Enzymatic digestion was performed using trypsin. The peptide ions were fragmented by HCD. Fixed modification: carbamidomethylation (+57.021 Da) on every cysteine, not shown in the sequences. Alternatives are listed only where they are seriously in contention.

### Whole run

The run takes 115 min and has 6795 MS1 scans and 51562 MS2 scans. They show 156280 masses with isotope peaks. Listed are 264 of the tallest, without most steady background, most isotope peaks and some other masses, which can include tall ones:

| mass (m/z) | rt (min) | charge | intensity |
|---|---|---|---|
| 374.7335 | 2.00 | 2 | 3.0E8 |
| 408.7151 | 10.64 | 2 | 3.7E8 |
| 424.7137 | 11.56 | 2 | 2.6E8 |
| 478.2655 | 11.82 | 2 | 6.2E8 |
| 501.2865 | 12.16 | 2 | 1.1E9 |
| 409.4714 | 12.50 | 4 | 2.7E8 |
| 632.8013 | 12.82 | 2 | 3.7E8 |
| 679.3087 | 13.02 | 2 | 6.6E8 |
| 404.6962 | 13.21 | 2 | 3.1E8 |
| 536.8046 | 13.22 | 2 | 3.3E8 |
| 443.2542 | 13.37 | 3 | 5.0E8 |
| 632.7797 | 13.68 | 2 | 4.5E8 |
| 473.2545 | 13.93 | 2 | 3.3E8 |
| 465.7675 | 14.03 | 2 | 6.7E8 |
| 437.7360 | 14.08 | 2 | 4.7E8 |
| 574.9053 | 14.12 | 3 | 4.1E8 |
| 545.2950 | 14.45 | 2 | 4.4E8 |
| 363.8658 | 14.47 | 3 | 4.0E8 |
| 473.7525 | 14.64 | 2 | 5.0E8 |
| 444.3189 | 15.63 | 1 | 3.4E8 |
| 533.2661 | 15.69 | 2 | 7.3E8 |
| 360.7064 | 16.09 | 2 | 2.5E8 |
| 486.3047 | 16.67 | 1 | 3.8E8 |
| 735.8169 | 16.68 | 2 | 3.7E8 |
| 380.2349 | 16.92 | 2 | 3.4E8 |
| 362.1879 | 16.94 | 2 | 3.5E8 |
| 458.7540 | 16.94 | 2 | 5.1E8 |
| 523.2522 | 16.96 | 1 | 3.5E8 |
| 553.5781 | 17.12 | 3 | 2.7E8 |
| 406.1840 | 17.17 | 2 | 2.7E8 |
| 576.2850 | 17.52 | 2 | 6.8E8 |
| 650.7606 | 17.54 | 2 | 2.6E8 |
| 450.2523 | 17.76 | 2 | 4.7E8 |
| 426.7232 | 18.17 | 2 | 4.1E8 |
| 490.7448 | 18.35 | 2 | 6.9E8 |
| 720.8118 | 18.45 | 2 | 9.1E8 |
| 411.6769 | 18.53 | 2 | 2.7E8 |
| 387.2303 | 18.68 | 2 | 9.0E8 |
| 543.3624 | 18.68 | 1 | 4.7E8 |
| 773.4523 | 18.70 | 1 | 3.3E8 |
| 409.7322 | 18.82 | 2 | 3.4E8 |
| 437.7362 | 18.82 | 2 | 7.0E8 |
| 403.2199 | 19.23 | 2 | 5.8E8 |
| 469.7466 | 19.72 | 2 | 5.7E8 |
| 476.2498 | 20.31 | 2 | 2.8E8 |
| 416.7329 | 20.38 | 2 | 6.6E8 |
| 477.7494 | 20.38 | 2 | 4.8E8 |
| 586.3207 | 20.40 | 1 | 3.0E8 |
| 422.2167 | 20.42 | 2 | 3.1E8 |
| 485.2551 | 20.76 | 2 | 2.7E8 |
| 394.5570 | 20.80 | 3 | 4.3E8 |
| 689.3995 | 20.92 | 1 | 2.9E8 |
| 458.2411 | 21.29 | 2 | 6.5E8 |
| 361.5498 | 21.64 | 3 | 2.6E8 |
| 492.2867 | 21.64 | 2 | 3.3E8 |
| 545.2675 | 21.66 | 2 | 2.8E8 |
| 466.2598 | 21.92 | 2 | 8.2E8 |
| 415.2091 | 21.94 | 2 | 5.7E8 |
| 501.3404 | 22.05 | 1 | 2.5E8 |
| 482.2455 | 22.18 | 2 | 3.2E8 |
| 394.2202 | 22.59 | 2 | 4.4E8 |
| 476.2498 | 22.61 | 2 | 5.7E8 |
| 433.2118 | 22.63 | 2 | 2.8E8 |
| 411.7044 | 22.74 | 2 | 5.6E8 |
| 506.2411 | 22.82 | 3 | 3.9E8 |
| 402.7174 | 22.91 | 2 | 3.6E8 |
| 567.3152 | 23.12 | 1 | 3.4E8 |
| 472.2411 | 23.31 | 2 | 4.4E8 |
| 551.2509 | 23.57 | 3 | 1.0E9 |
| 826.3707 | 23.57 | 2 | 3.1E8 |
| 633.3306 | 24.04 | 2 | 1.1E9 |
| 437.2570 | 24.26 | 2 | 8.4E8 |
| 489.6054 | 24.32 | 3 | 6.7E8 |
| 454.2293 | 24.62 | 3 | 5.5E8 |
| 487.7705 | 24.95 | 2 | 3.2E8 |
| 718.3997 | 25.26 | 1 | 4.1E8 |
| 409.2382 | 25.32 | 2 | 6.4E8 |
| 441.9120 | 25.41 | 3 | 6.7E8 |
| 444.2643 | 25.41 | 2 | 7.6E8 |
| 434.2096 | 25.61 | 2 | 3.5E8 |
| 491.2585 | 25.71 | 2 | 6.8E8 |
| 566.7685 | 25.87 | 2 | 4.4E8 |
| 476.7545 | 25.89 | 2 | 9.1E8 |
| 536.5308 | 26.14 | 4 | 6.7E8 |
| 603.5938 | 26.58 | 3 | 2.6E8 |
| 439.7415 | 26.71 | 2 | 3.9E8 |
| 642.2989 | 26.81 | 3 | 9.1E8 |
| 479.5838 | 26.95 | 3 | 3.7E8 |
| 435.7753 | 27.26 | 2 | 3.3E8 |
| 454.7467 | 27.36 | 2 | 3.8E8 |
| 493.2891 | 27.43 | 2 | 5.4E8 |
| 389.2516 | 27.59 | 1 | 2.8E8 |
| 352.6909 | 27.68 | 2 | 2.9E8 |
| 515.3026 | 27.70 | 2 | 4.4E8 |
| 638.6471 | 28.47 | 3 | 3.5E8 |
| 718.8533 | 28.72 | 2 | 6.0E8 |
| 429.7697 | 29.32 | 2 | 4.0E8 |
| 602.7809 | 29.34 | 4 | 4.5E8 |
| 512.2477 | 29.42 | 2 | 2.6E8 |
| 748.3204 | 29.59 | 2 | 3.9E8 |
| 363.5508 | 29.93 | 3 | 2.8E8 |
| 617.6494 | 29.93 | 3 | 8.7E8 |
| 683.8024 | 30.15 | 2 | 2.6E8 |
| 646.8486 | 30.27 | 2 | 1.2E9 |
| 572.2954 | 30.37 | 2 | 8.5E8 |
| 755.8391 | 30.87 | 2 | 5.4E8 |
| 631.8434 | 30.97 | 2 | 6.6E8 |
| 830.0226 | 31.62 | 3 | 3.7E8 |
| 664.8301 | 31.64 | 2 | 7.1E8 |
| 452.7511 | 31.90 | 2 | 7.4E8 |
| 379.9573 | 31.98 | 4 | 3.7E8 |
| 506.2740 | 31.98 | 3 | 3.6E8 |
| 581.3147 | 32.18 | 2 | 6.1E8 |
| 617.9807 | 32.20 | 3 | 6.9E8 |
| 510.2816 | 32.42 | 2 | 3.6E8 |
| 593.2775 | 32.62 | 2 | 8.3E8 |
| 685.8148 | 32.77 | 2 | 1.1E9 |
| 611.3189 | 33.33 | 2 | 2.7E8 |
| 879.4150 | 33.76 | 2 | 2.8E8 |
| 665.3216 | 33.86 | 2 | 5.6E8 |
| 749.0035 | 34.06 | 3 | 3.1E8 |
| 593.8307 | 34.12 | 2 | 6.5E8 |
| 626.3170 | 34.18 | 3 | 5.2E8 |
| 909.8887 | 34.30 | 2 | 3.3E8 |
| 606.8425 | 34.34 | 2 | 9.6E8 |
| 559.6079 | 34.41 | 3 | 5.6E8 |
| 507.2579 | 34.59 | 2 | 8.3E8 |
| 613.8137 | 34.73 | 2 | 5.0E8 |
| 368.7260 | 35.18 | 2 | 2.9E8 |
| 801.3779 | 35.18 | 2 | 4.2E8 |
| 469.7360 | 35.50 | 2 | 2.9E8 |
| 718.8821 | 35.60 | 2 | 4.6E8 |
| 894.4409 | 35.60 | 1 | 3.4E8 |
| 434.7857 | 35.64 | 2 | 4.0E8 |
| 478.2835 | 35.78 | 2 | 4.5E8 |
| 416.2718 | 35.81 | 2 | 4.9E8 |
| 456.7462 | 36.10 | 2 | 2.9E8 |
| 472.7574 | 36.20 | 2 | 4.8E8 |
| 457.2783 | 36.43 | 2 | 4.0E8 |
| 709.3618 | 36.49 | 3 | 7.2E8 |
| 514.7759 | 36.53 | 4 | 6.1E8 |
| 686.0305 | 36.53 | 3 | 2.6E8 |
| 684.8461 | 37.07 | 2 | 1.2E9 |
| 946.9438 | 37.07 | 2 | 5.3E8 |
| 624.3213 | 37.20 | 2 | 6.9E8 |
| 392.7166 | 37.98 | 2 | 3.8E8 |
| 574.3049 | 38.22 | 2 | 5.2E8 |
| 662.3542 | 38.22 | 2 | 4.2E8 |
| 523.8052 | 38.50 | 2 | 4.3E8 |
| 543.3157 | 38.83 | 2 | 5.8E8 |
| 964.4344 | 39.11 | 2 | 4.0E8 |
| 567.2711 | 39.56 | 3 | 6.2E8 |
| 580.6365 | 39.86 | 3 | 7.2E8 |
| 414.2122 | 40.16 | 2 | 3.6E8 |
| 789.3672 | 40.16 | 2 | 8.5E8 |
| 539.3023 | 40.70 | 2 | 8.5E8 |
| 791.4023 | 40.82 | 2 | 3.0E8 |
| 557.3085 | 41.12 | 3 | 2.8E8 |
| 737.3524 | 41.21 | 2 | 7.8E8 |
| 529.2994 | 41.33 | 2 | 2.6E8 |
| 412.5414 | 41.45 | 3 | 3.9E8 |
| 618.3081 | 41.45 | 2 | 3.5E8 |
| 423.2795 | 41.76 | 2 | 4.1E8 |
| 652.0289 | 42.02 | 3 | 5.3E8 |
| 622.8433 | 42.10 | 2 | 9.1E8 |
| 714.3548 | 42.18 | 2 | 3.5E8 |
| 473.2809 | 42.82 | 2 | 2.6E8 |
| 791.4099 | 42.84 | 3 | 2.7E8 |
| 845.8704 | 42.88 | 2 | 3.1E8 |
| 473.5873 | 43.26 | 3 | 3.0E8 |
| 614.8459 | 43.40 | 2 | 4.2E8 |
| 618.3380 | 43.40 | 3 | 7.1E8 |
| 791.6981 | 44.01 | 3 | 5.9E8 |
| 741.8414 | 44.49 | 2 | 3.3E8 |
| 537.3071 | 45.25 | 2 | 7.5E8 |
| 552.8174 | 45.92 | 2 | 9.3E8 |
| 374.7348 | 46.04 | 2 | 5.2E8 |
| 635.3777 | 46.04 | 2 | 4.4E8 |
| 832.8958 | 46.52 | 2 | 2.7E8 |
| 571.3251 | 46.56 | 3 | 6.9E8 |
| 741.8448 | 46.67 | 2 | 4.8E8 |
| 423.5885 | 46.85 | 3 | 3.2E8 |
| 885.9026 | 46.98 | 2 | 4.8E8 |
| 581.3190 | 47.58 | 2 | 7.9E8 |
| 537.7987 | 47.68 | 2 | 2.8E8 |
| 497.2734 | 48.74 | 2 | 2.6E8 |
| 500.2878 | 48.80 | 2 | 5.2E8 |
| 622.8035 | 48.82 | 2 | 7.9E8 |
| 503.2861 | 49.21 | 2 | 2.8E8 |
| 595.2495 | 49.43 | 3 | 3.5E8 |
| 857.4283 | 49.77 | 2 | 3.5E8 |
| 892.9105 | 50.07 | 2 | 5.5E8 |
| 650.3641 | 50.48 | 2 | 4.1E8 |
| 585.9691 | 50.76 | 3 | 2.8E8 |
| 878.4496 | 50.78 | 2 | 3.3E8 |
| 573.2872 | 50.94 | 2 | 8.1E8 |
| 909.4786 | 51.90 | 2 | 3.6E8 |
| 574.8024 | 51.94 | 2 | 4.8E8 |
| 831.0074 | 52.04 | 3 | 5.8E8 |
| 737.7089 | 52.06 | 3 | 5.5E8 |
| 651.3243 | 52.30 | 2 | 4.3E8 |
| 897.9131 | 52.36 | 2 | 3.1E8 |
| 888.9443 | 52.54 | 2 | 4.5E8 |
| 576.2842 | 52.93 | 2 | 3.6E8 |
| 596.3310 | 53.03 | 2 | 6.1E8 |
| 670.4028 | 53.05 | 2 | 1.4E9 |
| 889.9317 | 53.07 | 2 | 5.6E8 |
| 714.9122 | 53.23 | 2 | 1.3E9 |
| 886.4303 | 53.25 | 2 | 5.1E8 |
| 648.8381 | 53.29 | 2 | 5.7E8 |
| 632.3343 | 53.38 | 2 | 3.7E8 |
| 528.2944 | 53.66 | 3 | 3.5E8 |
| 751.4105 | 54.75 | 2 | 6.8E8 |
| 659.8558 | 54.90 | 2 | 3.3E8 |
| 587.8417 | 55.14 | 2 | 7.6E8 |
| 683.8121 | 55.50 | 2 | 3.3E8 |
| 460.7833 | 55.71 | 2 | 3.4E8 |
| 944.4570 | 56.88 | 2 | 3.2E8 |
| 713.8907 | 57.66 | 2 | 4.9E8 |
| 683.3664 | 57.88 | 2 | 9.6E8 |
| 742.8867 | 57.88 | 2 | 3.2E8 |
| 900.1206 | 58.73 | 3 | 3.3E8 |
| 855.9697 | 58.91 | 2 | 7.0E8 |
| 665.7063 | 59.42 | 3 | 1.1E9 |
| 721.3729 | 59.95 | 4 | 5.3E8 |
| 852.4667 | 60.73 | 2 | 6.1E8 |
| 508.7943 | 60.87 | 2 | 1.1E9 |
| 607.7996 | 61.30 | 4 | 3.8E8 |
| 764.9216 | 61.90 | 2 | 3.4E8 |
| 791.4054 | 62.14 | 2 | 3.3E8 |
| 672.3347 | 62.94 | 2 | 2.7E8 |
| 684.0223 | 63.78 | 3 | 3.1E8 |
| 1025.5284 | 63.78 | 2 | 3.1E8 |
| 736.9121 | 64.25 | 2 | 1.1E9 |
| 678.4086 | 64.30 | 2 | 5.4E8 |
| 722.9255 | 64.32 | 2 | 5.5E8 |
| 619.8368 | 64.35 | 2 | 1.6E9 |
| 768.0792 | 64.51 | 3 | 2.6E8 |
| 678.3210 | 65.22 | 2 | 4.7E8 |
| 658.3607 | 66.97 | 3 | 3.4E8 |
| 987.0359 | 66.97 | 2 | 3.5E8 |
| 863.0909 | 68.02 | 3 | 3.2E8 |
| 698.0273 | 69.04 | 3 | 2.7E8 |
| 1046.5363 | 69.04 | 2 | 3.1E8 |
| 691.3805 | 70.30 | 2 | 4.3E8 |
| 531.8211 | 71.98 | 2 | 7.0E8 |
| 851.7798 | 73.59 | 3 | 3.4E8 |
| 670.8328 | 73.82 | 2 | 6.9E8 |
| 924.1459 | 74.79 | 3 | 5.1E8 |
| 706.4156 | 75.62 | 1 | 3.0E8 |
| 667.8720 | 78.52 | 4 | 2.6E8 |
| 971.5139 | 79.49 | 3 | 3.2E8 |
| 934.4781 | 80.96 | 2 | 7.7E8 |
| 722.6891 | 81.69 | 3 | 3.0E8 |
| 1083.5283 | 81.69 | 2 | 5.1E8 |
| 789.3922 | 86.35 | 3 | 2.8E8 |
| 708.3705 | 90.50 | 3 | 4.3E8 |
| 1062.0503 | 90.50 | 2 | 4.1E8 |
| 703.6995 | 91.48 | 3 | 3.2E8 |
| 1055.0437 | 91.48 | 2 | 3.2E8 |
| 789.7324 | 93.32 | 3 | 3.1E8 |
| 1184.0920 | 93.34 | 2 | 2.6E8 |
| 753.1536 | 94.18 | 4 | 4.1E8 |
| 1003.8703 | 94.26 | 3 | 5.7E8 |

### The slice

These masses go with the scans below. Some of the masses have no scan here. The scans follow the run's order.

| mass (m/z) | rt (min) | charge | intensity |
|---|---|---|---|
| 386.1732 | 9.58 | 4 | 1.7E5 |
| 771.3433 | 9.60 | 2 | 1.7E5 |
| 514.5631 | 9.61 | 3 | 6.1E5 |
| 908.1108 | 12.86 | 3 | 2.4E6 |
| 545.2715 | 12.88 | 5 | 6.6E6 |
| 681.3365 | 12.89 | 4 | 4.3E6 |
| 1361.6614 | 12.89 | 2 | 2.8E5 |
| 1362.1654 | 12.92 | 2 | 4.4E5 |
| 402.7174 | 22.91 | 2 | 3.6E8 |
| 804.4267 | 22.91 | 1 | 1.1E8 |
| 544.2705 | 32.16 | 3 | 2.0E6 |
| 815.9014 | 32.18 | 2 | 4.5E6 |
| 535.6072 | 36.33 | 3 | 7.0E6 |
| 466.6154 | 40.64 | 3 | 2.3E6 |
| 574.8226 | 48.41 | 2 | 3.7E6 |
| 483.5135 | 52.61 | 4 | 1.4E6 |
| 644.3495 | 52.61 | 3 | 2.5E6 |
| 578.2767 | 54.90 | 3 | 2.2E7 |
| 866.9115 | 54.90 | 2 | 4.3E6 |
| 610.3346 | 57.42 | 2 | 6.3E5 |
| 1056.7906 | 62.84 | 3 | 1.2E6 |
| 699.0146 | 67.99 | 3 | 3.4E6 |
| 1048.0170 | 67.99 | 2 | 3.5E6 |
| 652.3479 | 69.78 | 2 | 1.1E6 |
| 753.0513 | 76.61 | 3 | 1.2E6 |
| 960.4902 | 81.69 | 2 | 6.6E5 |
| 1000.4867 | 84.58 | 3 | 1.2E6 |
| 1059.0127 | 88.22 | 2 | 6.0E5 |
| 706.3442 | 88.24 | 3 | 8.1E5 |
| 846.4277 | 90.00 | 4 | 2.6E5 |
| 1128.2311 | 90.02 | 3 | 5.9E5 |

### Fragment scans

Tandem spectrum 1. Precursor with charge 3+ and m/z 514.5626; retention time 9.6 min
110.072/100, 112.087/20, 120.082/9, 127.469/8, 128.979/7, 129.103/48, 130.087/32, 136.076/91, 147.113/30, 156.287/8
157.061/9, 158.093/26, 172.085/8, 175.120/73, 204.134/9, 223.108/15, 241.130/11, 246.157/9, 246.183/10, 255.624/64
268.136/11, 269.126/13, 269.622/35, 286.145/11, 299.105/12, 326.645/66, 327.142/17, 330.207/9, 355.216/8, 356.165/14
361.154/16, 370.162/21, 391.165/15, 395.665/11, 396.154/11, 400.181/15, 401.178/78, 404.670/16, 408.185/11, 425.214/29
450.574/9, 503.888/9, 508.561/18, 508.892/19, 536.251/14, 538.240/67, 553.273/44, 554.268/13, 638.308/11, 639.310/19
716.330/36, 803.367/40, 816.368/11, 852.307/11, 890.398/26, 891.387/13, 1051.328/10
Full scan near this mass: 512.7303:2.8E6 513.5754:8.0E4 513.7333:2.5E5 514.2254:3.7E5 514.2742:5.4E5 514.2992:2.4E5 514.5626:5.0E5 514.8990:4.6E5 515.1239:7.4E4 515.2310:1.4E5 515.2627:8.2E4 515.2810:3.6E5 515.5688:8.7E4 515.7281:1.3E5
Interpretation: REDHNSSYQSYR
Match confidence: almost certain
Marked peaks:
- 110.072: Imm-H
- 112.087: Imm-R-17
- 136.076: Imm-Y
- 158.093: y1-17
- 175.120: y1
- 268.136: b2-18
- 269.126: b2-17
- 269.622: b4(2+)
- 326.645: b5(2+)
- 361.154: b6-18(2+)
- 370.162: b6(2+)
- 401.178: b3
- 404.670: b7-18(2+)
- 408.185: y3-17
- 425.214: y3
- 508.561: precursor-18(3+)
- 508.892: precursor-17(3+)
- 536.251: y4-17
- 538.240: b4
- 553.273: y4
- 716.330: y5
- 803.367: y6
- 890.398: y7

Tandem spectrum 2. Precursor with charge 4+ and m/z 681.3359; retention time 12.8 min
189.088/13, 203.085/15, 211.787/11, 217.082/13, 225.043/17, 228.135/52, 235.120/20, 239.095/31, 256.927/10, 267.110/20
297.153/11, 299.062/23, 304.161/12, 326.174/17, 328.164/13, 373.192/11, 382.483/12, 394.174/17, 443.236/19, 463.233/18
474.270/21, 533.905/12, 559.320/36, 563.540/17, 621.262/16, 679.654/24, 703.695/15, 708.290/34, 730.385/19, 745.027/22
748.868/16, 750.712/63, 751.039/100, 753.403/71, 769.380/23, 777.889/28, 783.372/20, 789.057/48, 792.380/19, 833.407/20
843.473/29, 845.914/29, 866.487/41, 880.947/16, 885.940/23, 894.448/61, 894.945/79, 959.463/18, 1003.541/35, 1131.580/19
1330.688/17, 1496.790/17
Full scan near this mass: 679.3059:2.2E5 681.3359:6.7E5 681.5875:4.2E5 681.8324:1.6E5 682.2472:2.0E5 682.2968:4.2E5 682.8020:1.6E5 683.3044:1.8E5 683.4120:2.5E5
Interpretation: GVAMNPVEHPHGGGNHQHIGHPSTVR
Match confidence: highly likely
Marked peaks:
- 228.135: b3
- 326.174: int PVE
- 463.233: int PVEH
- 559.320: y5
- 748.868: y14(2+)
- 750.712: y21(3+)
- 753.403: y7
- 783.372: b23(3+)
- 845.914: y16(2+)
- 866.487: y8
- 885.940: y17-17(2+)
- 894.448: y17(2+)
- 894.945: y17(2+) isotope
- 1003.541: y9
- 1131.580: y10

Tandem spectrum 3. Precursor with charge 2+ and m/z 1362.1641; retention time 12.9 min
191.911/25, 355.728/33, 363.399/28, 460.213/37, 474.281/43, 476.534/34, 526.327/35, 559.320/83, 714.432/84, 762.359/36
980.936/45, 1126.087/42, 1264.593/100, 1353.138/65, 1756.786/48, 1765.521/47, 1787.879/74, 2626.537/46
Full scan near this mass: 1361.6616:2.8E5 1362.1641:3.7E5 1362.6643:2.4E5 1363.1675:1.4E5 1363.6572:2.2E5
Interpretation: GVAMNPVEHPHGGGNHQHIGHPSTVR picked at isotope +1
Match confidence: about even
Marked peaks:
- 559.320: y5
- 1353.138: precursor-17(2+)
- 1787.879: y17

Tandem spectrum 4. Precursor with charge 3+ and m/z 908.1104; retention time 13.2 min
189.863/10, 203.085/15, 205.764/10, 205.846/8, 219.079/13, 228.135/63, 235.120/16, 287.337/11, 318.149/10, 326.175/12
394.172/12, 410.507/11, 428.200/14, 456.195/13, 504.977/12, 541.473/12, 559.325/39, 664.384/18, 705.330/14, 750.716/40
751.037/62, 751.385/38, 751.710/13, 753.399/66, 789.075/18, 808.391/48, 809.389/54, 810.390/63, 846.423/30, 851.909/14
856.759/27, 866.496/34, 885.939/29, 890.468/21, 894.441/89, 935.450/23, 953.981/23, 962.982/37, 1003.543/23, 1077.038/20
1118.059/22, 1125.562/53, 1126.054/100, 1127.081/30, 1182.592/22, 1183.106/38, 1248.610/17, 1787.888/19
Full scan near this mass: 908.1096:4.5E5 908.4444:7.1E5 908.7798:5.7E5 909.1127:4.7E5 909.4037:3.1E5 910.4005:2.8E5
Same neutral mass as scan 2, in a different charge state and at about the same time. Shared peaks include scan 2's b3, y5, y7, y8, y9 and y17(2+).
Interpretation: GVAMNPVEHPHGGGNHQHIGHPSTVR
Match confidence: highly likely
Marked peaks:
- 228.135: b3
- 326.175: int PVE
- 456.195: b5-17
- 559.325: y5
- 753.399: y7
- 866.496: y8
- 885.939: y17-17(2+)
- 894.441: y17(2+)
- 935.450: b9
- 953.981: y18-18(2+)
- 962.982: y18(2+)
- 1003.543: y9
- 1077.038: y20(2+)
- 1125.562: y21(2+)
- 1126.054: y21(2+) isotope
- 1182.592: y22(2+)
- 1787.888: y17

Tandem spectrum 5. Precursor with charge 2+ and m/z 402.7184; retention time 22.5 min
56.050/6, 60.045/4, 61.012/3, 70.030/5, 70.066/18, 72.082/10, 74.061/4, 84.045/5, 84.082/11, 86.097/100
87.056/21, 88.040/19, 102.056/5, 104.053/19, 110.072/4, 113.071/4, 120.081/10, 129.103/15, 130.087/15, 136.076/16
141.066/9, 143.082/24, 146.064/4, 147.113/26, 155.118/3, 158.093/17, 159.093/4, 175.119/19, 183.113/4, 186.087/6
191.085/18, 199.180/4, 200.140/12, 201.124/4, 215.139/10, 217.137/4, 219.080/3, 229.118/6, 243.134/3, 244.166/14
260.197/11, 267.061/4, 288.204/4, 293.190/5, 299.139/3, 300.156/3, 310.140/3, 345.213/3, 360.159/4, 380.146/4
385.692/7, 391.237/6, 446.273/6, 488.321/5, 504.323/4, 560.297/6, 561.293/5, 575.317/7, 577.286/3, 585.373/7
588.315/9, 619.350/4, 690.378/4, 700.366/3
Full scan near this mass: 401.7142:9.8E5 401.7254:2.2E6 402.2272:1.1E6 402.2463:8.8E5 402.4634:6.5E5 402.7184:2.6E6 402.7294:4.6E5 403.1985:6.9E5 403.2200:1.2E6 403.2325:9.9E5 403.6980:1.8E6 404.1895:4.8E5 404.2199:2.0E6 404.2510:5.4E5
Interpretation: NADLMIK
Match confidence: almost certain
Marked peaks:
- 84.082: Imm-K-17
- 86.097: Imm-L/I
- 87.056: a1
- 88.040: Imm-D
- 104.053: Imm-M
- 129.103: y1-18
- 130.087: y1-17
- 147.113: y1
- 158.093: a2
- 186.087: b2
- 260.197: y2
- 300.156: int ADL
- 360.159: int DLM
- 391.237: y3
- 504.323: y4
- 619.350: y5

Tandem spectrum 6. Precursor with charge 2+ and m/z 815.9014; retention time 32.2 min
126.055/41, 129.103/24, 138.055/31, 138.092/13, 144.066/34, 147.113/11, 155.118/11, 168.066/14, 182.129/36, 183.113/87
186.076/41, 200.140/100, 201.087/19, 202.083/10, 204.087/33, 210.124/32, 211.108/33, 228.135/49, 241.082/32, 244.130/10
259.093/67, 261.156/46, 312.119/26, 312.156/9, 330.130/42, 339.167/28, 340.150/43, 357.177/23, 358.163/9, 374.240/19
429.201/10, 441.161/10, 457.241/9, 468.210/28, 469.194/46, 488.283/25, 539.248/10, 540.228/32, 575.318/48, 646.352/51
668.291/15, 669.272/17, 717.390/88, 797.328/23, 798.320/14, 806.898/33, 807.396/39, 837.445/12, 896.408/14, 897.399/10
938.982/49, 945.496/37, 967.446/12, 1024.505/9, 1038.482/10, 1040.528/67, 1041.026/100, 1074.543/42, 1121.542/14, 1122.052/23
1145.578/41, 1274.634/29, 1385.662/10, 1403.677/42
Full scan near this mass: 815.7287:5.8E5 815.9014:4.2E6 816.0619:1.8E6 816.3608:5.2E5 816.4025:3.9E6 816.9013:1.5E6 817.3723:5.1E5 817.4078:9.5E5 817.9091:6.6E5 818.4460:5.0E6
Interpretation: QVEEAEEVAASNLNK
Match confidence: almost certain
Marked peaks:
- 129.103: y1-18
- 147.113: y1
- 200.140: a2
- 201.087: int EA
- 202.083: int SN
- 210.124: b2-18
- 211.108: b2-17
- 228.135: b2
- 241.082: int EE-18
- 244.130: y2-17
- 259.093: int EE
- 261.156: y2
- 312.119: int EEA-18
- 330.130: int EEA
- 339.167: b3-18
- 340.150: b3-17
- 357.177: b3
- 358.163: int VEE
- 374.240: y3
- 429.201: int VEEA
- 468.210: b4-18
- 469.194: b4-17
- 488.283: y4
- 539.248: b5-18
- 540.228: b5-17
- 575.318: y5
- 646.352: y6
- 668.291: b6-18
- 669.272: b6-17
- 717.390: y7
- 797.328: b7-18
- 798.320: b7-17
- 806.898: precursor-18(2+)
- 807.396: precursor-18(2+) isotope
- 896.408: b8-18
- 945.496: y9
- 967.446: b9-18
- 1038.482: b10-18
- 1074.543: y10
- 1145.578: y11
- 1274.634: y12
- 1385.662: y13-18
- 1403.677: y13

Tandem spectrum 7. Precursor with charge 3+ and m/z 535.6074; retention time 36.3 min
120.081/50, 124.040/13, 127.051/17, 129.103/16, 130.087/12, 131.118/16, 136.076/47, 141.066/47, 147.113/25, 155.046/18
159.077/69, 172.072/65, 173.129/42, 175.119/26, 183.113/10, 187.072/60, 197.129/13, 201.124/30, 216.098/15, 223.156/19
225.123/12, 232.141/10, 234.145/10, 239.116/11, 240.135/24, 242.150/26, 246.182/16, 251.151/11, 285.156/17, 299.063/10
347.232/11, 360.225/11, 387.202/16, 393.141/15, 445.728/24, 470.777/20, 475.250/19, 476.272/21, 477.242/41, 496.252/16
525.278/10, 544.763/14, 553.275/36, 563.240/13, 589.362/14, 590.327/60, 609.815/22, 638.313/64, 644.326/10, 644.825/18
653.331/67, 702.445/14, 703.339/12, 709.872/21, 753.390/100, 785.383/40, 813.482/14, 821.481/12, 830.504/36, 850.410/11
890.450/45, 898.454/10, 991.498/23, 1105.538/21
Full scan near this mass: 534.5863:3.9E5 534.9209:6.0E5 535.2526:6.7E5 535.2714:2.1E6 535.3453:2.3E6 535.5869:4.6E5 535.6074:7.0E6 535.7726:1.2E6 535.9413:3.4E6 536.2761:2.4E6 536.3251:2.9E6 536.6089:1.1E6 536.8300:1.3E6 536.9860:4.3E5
Interpretation: GEISLNTHYLSTNR
Match confidence: almost certain
Marked peaks:
- 136.076: Imm-Y
- 159.077: a2
- 173.129: int IS-28
- 175.119: y1
- 183.113: int IS-18
- 187.072: b2
- 201.124: int IS
- 216.098: int NT
- 239.116: int TH
- 445.728: y7(2+)
- 477.242: y4
- 496.252: y8(2+)
- 544.763: y9-17(2+)
- 553.275: y9(2+)
- 590.327: y5
- 609.815: y10(2+)
- 644.326: y11-18(2+)
- 653.331: y11(2+)
- 709.872: y12(2+)
- 753.390: y6
- 890.450: y7
- 991.498: y8
- 1105.538: y9

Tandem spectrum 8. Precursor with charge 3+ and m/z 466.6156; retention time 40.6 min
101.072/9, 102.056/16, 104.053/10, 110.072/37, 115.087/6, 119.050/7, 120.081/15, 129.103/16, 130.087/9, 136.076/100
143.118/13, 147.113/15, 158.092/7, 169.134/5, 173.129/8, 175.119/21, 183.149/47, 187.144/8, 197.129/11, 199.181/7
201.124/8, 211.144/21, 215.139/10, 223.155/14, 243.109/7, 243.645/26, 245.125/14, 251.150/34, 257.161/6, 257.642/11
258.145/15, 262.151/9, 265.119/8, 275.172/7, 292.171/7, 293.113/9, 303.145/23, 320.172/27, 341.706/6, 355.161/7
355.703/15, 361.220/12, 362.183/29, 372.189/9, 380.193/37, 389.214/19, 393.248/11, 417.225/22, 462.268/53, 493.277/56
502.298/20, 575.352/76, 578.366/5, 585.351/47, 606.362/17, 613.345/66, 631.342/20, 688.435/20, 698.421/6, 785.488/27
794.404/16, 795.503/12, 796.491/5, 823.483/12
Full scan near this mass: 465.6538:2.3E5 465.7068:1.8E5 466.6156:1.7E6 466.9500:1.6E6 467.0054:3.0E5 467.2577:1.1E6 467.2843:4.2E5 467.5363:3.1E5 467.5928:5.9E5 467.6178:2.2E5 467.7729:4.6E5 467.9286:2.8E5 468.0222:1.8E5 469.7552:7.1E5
Interpretation: YRPPVPIITVSR
Match confidence: almost certain
Marked peaks:
- 136.076: Imm-Y
- 158.092: y1-17
- 169.134: int PV-28
- 173.129: int TV-28
- 175.119: y1
- 183.149: int PI-28
- 187.144: int IT-28
- 197.129: int PV
- 201.124: int TV
- 211.144: int PI
- 215.139: int IT
- 245.125: y2-17
- 257.642: b4(2+)
- 262.151: y2
- 303.145: b2-17
- 320.172: b2
- 355.703: b6(2+)
- 361.220: y3
- 393.248: y7(2+)
- 417.225: b3
- 462.268: y4
- 575.352: y5
- 585.351: a5
- 613.345: b5
- 688.435: y6
- 785.488: y7
- 823.483: b7
Probable co-eluting peptide: HLEIIYEINQK, 3+, precursor 467.26. Ions: y1 147.113, b2 251.150, y2 275.172, b3 380.193, y3 389.214, b4 493.277, y4 502.298, b5 606.362, y5 631.342, y6 794.404

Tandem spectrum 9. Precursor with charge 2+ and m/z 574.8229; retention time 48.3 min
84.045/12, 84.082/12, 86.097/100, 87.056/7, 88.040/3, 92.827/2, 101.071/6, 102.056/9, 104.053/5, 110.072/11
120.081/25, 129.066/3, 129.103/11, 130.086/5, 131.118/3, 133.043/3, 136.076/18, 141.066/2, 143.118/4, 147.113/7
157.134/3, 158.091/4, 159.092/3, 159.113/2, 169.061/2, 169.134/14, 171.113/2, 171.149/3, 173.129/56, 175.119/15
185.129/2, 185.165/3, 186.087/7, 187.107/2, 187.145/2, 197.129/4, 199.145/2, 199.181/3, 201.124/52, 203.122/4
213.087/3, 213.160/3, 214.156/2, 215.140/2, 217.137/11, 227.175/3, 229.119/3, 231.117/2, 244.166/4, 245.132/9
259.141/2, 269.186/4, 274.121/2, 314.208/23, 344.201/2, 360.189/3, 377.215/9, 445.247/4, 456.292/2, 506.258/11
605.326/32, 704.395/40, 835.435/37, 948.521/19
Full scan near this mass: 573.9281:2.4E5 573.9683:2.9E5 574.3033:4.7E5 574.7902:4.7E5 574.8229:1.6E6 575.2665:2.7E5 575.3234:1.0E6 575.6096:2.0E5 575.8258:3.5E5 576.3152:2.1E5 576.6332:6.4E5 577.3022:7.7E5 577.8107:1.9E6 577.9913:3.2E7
Interpretation: SLLMVVETTR
Match confidence: almost certain
Marked peaks:
- 84.045: Imm-E-18
- 86.097: Imm-L/I
- 102.056: Imm-E
- 104.053: Imm-M
- 158.091: y1-17
- 171.149: int VV-28
- 173.129: a2
- 175.119: y1
- 199.145: int VV
- 199.181: int LL-28
- 201.124: b2
- 203.122: int MV-28
- 217.137: int LM-28
- 227.175: int LL
- 229.119: int VE
- 231.117: int MV
- 245.132: int LM
- 259.141: y2-17
- 314.208: b3
- 344.201: int LMV
- 360.189: y3-17
- 377.215: y3
- 445.247: b4
- 506.258: y4
- 605.326: y5
- 704.395: y6
- 835.435: y7
- 948.521: y8

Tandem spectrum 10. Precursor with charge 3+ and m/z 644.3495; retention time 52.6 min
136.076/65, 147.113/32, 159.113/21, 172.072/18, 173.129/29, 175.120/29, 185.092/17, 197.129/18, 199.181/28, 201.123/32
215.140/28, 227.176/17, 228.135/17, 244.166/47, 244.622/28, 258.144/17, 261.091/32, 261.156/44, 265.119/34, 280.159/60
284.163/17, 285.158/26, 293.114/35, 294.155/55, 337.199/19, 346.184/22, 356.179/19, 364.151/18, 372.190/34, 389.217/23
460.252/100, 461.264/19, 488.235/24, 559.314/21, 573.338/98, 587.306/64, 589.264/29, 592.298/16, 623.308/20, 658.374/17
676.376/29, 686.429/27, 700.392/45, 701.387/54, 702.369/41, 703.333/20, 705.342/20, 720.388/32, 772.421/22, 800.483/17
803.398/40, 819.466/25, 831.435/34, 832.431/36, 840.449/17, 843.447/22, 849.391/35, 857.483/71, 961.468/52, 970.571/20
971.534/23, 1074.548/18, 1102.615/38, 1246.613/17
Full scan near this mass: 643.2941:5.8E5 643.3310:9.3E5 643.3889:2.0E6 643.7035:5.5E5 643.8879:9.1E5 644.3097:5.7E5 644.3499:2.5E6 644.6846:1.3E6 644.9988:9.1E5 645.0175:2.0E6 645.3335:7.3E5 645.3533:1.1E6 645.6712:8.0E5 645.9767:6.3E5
Interpretation: KKEDSIMELGNILAQNK
Match confidence: almost certain
Marked peaks:
- 147.113: y1
- 261.156: y2
- 285.158: int LGN
- 372.190: y3-17
- 389.217: y3
- 460.252: y4
- 573.338: y5
- 623.308: b11(2+)
- 686.429: y6
- 701.387: b6
- 832.431: b7
- 840.449: y8-17
- 857.483: y8
- 961.468: b8
- 970.571: y9
- 1074.548: b9

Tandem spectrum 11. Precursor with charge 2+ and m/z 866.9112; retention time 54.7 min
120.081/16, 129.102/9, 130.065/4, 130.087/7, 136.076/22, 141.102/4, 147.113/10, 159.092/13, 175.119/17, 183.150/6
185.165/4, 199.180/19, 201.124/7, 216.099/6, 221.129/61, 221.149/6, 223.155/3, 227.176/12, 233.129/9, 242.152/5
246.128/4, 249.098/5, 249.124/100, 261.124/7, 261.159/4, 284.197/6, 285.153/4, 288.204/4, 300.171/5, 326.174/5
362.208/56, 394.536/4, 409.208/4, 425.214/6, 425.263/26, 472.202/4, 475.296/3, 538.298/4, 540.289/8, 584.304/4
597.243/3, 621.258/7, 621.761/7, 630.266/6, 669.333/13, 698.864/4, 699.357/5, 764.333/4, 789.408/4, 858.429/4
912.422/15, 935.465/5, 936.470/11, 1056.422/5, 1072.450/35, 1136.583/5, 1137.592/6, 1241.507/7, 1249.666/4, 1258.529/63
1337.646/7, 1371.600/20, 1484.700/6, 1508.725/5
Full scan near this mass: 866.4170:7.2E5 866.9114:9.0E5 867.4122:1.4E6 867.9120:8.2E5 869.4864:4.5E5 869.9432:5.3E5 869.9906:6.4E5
Interpretation: TFLIWCNEEDHLR
Match confidence: almost certain
Marked peaks:
- 120.081: Imm-F
- 159.092: Imm-W
- 175.119: y1
- 199.180: int LI-28
- 221.129: a2
- 227.176: int LI
- 249.124: b2
- 261.159: int FL
- 288.204: y2
- 300.171: int IW
- 362.208: b3
- 425.263: y3
- 475.296: b4
- 540.289: y4
- 621.258: y9-17(2+)
- 621.761: y9-17(2+) isotope
- 669.333: y5
- 912.422: y7
- 1072.450: y8
- 1241.507: y9-17
- 1258.529: y9
- 1484.700: y11

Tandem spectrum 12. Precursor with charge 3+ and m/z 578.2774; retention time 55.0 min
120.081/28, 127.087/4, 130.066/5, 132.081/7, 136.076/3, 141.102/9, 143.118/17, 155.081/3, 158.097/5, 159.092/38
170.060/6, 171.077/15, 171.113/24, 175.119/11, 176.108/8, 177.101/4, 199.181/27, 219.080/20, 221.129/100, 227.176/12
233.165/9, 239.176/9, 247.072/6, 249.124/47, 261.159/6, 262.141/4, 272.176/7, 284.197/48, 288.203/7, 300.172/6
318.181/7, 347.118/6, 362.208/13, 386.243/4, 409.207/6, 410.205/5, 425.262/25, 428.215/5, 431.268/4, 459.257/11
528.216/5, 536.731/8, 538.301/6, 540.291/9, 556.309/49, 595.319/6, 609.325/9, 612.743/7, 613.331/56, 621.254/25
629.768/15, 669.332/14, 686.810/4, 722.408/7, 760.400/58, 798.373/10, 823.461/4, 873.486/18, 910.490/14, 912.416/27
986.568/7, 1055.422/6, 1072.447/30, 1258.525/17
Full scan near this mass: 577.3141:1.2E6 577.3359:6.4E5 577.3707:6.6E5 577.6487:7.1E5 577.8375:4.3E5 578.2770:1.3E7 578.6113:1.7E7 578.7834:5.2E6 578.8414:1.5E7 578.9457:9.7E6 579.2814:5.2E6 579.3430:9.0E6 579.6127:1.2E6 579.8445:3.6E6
The same neutral mass as scan 11, at another charge and at about the same time. Shared peaks include scan 11's y1, y2, y3, y4, y5, y7, y8 and y9.
Interpretation: TFLIWCNEEDHLR
Match confidence: almost certain
Marked peaks:
- 120.081: Imm-F
- 159.092: Imm-W
- 175.119: y1
- 199.181: int LI-28
- 221.129: a2
- 227.176: int LI
- 233.165: int FL-28
- 249.124: b2
- 261.159: int FL
- 272.176: int IW-28
- 288.203: y2
- 300.172: int IW
- 347.118: int WC
- 362.208: b3
- 425.262: y3
- 528.216: y8-17(2+)
- 536.731: y8(2+)
- 540.291: y4
- 621.254: y9-17(2+)
- 629.768: y9(2+)
- 669.332: y5
- 798.373: y6
- 912.416: y7
- 1055.422: y8-17
- 1072.447: y8
- 1258.525: y9
Probable co-eluting peptide: GILLFGPPGTGK, 2+, precursor 578.84. Ions: b2 171.113, b3 284.197, y5 459.257, y6 556.309, y7 613.331, y8 760.400, y9 873.486, y10 986.568

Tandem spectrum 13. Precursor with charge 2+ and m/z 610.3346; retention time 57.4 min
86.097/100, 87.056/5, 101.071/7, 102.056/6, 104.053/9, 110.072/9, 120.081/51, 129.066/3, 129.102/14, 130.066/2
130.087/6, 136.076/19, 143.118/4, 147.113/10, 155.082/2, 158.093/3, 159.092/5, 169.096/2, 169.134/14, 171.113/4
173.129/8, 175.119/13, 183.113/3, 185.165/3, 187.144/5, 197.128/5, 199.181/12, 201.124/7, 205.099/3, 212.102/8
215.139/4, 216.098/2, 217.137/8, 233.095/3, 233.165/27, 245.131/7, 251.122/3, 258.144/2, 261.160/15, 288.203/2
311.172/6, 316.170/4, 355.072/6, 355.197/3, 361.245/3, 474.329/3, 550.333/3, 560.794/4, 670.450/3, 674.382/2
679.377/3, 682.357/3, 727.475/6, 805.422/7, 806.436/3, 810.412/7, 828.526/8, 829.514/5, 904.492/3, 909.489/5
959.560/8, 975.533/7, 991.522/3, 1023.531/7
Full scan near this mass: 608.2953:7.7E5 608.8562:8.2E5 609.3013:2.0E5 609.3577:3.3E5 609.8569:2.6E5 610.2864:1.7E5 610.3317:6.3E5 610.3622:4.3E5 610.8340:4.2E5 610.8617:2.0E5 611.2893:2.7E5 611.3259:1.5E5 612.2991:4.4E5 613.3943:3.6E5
Interpretation: VPNVMEYVIR
Match confidence: highly likely
Marked peaks:
- 86.097: Imm-L/I
- 87.056: Imm-N
- 102.056: Imm-E
- 104.053: Imm-M
- 136.076: Imm-Y
- 158.093: y1-17
- 169.134: a2
- 175.119: y1
- 197.128: b2
- 288.203: y2
- 311.172: b3
- 550.333: y4
- 560.794: y9(2+)
- 679.377: y5
- 810.412: y6
- 909.489: y7
- 1023.531: y8

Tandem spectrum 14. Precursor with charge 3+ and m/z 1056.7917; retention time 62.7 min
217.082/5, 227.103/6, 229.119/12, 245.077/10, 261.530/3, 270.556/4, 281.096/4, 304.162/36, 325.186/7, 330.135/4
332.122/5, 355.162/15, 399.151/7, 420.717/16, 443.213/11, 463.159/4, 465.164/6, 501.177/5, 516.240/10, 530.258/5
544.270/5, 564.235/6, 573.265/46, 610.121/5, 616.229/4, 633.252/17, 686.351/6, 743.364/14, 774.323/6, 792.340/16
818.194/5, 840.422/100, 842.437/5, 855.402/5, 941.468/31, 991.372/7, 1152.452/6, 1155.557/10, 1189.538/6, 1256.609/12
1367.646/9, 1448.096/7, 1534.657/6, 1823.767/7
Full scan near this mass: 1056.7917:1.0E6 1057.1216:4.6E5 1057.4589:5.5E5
Interpretation: LDVDSFDPEQYDENDETVDTPGLGPDER picked at isotope +1
Match confidence: highly likely
Marked peaks:
- 217.082: int DT
- 227.103: int PE
- 229.119: b2
- 245.077: int DE
- 304.162: y2
- 325.186: int PGLG
- 355.162: int PEQ
- 399.151: int GPDE
- 420.717: y8(2+)
- 443.213: b4
- 465.164: int DSFD
- 516.240: y4
- 573.265: y5
- 633.252: int PEQYD
- 686.351: y6
- 743.364: y7
- 774.323: b7-18
- 792.340: b7
- 840.422: y8
- 941.468: y9
- 1155.557: y11
- 1256.609: y12
- 1367.646: y13-18

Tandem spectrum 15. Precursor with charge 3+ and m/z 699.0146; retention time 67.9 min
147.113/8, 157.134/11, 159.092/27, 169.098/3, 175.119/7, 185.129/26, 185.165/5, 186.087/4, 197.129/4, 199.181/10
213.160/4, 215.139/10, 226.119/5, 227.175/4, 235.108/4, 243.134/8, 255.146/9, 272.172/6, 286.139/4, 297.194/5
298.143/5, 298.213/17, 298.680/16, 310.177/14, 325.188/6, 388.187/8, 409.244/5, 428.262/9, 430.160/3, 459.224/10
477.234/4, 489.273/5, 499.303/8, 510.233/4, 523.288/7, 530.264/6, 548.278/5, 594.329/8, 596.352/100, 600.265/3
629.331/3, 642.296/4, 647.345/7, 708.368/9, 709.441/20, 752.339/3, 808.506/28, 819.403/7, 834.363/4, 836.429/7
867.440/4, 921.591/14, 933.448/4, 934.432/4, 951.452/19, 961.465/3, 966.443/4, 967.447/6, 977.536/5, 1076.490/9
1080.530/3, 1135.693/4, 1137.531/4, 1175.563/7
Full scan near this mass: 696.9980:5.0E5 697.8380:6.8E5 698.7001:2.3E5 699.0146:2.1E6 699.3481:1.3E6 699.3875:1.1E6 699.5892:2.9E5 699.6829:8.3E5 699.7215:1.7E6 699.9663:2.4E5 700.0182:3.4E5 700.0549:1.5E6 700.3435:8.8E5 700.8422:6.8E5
Interpretation: LALIGDFNNWDQNANVYK
Match confidence: almost certain
Marked peaks:
- 147.113: y1
- 157.134: a2
- 159.092: Imm-W
- 185.129: b2
- 286.139: int IGD
- 298.213: b3
- 310.177: y2
- 409.244: y3
- 523.288: y4
- 594.329: y5
- 708.368: y6
- 819.403: y7-17
- 834.363: y14-17(2+)
- 836.429: y7
- 933.448: y8-18
- 934.432: y8-17
- 951.452: y8
- 1137.531: y9
Probable co-eluting peptide: ELYAAVENADVIVIPAGVPR, 3+, precursor 699.39. Ions: y1 175.119, b2 243.134, y2 272.172, y4 428.262, b4 477.234, y5 499.303, y6 596.352, b6 647.345, y7 709.441, y8 808.506, y9 921.591, b9 961.465, b10 1076.490, y11 1135.693, b11 1175.563

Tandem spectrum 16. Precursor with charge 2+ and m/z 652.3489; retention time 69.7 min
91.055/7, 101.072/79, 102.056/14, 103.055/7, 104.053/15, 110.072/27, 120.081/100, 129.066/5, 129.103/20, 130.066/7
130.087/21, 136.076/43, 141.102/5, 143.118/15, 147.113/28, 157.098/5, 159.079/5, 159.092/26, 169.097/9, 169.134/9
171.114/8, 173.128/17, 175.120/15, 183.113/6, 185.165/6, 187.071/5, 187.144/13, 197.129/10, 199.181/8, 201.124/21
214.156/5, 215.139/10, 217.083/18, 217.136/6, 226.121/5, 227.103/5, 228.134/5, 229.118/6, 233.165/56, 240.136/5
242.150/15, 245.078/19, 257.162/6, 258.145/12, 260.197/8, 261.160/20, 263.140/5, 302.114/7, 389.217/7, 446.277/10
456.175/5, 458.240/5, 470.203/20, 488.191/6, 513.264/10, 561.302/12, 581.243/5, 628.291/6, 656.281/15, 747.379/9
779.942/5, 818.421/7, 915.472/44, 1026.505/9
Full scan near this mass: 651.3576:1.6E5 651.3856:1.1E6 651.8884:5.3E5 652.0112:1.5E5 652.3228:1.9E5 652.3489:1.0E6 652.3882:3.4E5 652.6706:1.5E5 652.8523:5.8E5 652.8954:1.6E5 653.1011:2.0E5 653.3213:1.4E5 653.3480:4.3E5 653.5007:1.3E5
Interpretation: FLQPAWDWIK
Match confidence: almost certain
Marked peaks:
- 101.072: Imm-Q
- 120.081: Imm-F
- 129.103: y1-18
- 130.087: y1-17
- 147.113: y1
- 159.092: Imm-W
- 233.165: a2
- 260.197: y2
- 261.160: b2
- 389.217: b3
- 446.277: y3
- 458.240: y7(2+)
- 470.203: int PAWD
- 488.191: int WDW
- 513.264: y8-18(2+)
- 561.302: y4
- 656.281: int PAWDW
- 747.379: y5
- 818.421: y6
- 915.472: y7
- 1026.505: y8-17

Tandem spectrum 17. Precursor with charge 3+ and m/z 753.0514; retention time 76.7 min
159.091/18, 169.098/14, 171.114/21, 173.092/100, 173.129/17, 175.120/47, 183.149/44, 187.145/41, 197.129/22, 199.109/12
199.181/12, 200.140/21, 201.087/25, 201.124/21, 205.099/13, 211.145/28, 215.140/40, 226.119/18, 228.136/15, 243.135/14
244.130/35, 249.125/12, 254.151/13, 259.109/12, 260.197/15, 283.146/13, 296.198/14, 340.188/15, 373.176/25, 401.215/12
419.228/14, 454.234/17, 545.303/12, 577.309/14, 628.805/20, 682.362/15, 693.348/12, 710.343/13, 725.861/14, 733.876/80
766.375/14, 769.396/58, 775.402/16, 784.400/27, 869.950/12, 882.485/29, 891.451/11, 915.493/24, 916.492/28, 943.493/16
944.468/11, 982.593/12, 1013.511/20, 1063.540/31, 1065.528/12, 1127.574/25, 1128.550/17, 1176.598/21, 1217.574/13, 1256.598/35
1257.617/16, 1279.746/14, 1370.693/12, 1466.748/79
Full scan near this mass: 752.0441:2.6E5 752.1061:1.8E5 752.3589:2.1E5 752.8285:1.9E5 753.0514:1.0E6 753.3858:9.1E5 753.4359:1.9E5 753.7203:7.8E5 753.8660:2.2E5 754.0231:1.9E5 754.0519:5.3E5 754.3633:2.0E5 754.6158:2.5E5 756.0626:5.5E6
Interpretation: TAAEFGLTPIENMLSHQLER
Match confidence: almost certain
Marked peaks:
- 171.114: int GL
- 173.092: b2
- 173.129: int LS-28
- 175.120: y1
- 183.149: int PI-28
- 187.145: int LT-28
- 197.129: int LT-18
- 199.109: int TP
- 201.087: int AE
- 201.124: int LS
- 205.099: int FG
- 211.145: int PI
- 215.140: int LT
- 226.119: b3-18
- 243.135: int IE
- 244.130: b3
- 340.188: int PIE
- 373.176: b4
- 419.228: int FGLT
- 454.234: int PIEN
- 545.303: y4
- 628.805: y10(2+)
- 682.362: y5
- 733.876: y12(2+)
- 769.396: y6
- 775.402: y13-18(2+)
- 784.400: y13(2+)
- 882.485: y7
- 1013.511: y8
- 1127.574: y9
- 1256.598: y10
- 1466.748: y12

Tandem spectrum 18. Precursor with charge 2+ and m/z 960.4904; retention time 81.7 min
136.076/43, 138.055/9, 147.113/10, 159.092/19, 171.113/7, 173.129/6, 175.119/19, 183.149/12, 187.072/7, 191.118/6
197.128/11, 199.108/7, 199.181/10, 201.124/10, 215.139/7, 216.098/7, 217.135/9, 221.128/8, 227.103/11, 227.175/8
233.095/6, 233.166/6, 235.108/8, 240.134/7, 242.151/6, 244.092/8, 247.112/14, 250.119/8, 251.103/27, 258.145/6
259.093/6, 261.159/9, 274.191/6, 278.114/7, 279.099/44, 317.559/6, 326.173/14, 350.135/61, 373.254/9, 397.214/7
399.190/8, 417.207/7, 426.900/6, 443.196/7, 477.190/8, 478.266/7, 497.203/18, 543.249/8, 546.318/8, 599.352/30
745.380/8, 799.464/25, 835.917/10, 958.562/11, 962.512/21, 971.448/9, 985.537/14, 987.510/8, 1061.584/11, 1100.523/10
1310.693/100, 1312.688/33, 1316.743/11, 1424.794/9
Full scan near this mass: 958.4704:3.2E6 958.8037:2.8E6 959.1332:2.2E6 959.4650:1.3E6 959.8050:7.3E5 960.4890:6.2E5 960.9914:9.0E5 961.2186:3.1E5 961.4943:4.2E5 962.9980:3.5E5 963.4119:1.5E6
Interpretation: DYAFLPIDADSIPEVVR
Match confidence: almost certain
Marked peaks:
- 136.076: Imm-Y
- 173.129: int SI-28
- 175.119: y1
- 187.072: int DA
- 199.108: int PE-28
- 201.124: int SI
- 227.103: int PE
- 233.166: int FL-28
- 235.108: int YA
- 251.103: a2
- 261.159: int FL
- 274.191: y2
- 279.099: b2
- 326.173: int PID
- 350.135: b3
- 373.254: y3
- 497.203: b4
- 599.352: y5
- 799.464: y7
- 985.537: y9
- 1310.693: y12

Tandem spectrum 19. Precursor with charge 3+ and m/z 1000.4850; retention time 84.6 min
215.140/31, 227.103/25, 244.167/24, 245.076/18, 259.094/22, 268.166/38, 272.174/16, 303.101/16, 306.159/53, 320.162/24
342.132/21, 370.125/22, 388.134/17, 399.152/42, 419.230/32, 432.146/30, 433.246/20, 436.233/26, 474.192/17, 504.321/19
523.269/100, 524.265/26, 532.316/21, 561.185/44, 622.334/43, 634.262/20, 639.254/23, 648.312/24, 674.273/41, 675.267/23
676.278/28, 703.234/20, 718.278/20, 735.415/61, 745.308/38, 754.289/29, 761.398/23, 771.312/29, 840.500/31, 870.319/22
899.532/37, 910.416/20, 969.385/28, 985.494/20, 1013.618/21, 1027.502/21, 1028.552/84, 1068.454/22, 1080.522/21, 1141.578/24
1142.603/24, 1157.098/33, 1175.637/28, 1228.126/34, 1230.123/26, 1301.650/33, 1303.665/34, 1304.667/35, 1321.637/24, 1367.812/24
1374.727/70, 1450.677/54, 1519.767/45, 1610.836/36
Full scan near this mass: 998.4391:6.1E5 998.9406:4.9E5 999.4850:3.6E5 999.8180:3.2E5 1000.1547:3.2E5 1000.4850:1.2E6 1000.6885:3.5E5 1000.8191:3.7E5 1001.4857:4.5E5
Interpretation: GPEDFGDGGAFPEIHVAQFPLGLGLGDMR
Match confidence: highly likely
Marked peaks:
- 268.166: int PLG
- 306.159: y2
- 342.132: int PED
- 399.152: b4
- 648.312: y6
- 718.278: b7
- 761.398: y7
- 1028.552: y10
- 1141.578: y22(2+)
- 1175.637: y11
- 1303.665: y12
- 1304.667: y12 isotope
- 1374.727: y13
- 1610.836: y15
Probable co-eluting peptide: ITAFVPNDGCLNFVEENDEVLVSGFGR, 3+, precursor 1000.15. Ions: b2 215.140, b4 433.246, y4 436.233, b5 532.316, y6 622.334, y7 735.415, y12 1321.637, y13 1450.677

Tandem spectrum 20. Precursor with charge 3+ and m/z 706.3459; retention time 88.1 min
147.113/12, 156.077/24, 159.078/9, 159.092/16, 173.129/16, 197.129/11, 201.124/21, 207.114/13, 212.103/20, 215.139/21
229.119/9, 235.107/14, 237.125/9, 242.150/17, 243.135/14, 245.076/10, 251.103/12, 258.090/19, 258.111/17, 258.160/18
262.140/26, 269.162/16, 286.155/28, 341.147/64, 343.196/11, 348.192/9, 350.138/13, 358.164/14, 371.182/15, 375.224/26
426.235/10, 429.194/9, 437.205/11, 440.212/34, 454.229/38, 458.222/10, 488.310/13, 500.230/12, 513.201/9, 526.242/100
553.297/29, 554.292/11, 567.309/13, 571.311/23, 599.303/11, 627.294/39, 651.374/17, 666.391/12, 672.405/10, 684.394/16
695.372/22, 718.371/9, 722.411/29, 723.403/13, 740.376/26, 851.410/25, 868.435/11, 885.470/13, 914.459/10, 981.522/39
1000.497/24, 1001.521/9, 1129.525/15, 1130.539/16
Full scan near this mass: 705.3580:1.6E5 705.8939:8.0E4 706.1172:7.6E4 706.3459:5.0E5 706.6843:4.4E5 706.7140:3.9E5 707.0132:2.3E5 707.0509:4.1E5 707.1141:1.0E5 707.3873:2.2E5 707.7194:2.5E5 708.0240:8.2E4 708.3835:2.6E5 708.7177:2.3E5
Interpretation: VWMTVEELEDYAYLIDK
Match confidence: almost certain
Marked peaks:
- 147.113: y1
- 159.092: Imm-W
- 258.160: a2
- 262.140: y2
- 286.155: b2
- 348.192: int AYL
- 350.138: int DYA
- 358.164: int VEE
- 375.224: y3
- 488.310: y4
- 500.230: b4-18
- 513.201: int DYAY
- 599.303: b5-18
- 651.374: y5
- 722.411: y6
- 868.435: y7-17
- 885.470: y7
- 1000.497: y8
- 1129.525: y9

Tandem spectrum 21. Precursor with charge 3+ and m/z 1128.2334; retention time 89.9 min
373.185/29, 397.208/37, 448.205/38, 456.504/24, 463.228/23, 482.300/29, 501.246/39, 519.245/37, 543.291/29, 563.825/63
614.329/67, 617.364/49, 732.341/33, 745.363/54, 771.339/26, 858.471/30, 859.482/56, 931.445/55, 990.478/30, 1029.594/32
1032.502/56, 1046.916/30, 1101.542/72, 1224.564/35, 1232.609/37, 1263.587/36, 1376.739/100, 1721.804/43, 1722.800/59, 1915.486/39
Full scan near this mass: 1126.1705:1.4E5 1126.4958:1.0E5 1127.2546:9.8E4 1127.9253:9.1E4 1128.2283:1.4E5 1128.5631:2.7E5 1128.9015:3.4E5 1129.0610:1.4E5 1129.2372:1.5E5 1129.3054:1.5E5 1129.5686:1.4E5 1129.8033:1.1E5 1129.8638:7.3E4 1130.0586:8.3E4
Interpretation: AGGPAFLMLGGEGPESSYWVSYPGLEITNLAAK
Match confidence: highly likely
Marked peaks:
- 373.185: int WVS
- 397.208: int PGLE
- 501.246: b6
- 563.825: y11(2+)
- 614.329: b7
- 617.364: y6
- 745.363: b8
- 859.482: y8
- 1029.594: y10
- 1101.542: b12
- 1376.739: y13
- 1721.804: b18
- 1722.800: b18 isotope

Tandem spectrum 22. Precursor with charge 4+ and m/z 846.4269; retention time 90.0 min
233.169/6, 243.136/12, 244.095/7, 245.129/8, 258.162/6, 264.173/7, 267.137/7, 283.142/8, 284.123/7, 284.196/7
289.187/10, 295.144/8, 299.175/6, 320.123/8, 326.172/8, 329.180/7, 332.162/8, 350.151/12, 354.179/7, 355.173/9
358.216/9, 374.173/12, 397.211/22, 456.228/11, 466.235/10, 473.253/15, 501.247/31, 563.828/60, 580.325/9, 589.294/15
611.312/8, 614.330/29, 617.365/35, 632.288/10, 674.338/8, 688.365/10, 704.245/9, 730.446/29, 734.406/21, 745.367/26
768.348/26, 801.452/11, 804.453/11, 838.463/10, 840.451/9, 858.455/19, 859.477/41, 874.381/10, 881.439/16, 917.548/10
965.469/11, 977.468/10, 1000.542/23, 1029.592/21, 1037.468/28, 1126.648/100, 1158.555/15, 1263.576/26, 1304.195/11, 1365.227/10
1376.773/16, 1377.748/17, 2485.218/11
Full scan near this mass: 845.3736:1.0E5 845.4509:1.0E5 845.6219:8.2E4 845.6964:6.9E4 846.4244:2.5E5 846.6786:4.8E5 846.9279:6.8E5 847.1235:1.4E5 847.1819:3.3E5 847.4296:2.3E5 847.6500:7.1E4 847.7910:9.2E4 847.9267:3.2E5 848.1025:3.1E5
The same neutral mass as scan 21, at another charge and at about the same time. Shared peaks include that scan's b6, b7, b8, y6, y10 and y11(2+).
Interpretation: AGGPAFLMLGGEGPESSYWVSYPGLEITNLAAK
Match confidence: highly likely
Marked peaks:
- 243.136: int LE
- 244.095: int GGE
- 283.142: b4
- 284.123: int EGP
- 289.187: y3
- 329.180: int ITN
- 350.151: int YW
- 354.179: b5
- 358.216: int LML
- 397.211: int PGLE
- 473.253: a6
- 501.247: b6
- 563.828: y11(2+)
- 614.330: b7
- 617.365: y6
- 730.446: y7
- 745.367: b8
- 840.451: b9-18
- 858.455: b9
- 1029.592: y10
- 1126.648: y11
- 1158.555: b13

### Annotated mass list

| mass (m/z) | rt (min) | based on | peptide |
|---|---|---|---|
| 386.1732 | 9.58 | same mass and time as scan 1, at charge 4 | REDHNSSYQSYR |
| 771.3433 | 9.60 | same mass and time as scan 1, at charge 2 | REDHNSSYQSYR |
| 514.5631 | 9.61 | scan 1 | REDHNSSYQSYR |
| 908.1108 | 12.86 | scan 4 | GVAMNPVEHPHGGGNHQHIGHPSTVR |
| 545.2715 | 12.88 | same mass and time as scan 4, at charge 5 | GVAMNPVEHPHGGGNHQHIGHPSTVR |
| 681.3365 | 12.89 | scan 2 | GVAMNPVEHPHGGGNHQHIGHPSTVR |
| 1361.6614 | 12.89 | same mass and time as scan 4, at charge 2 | GVAMNPVEHPHGGGNHQHIGHPSTVR |
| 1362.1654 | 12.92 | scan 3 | GVAMNPVEHPHGGGNHQHIGHPSTVR picked at isotope +1 (uncertain) |
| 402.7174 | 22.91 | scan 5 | NADLMIK |
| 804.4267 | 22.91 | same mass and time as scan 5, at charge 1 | NADLMIK |
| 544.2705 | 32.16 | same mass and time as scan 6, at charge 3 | QVEEAEEVAASNLNK |
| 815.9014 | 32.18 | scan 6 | QVEEAEEVAASNLNK |
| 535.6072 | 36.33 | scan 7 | GEISLNTHYLSTNR |
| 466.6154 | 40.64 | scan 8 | YRPPVPIITVSR |
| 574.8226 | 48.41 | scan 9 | SLLMVVETTR |
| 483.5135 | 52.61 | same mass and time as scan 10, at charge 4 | KKEDSIMELGNILAQNK |
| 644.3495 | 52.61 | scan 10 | KKEDSIMELGNILAQNK |
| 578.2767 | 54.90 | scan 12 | TFLIWCNEEDHLR |
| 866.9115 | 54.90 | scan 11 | TFLIWCNEEDHLR |
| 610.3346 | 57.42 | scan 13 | VPNVMEYVIR |
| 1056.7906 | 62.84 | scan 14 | LDVDSFDPEQYDENDETVDTPGLGPDER picked at isotope +1 |
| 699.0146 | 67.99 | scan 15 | LALIGDFNNWDQNANVYK |
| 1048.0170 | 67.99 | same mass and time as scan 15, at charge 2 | LALIGDFNNWDQNANVYK |
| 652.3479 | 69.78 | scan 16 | FLQPAWDWIK |
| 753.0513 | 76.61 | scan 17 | TAAEFGLTPIENMLSHQLER |
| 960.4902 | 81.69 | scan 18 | DYAFLPIDADSIPEVVR |
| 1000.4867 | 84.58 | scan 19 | GPEDFGDGGAFPEIHVAQFPLGLGLGDMR |
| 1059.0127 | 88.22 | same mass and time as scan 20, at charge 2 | VWMTVEELEDYAYLIDK |
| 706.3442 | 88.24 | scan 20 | VWMTVEELEDYAYLIDK |
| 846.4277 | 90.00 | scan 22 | AGGPAFLMLGGEGPESSYWVSYPGLEITNLAAK |
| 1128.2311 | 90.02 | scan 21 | AGGPAFLMLGGEGPESSYWVSYPGLEITNLAAK |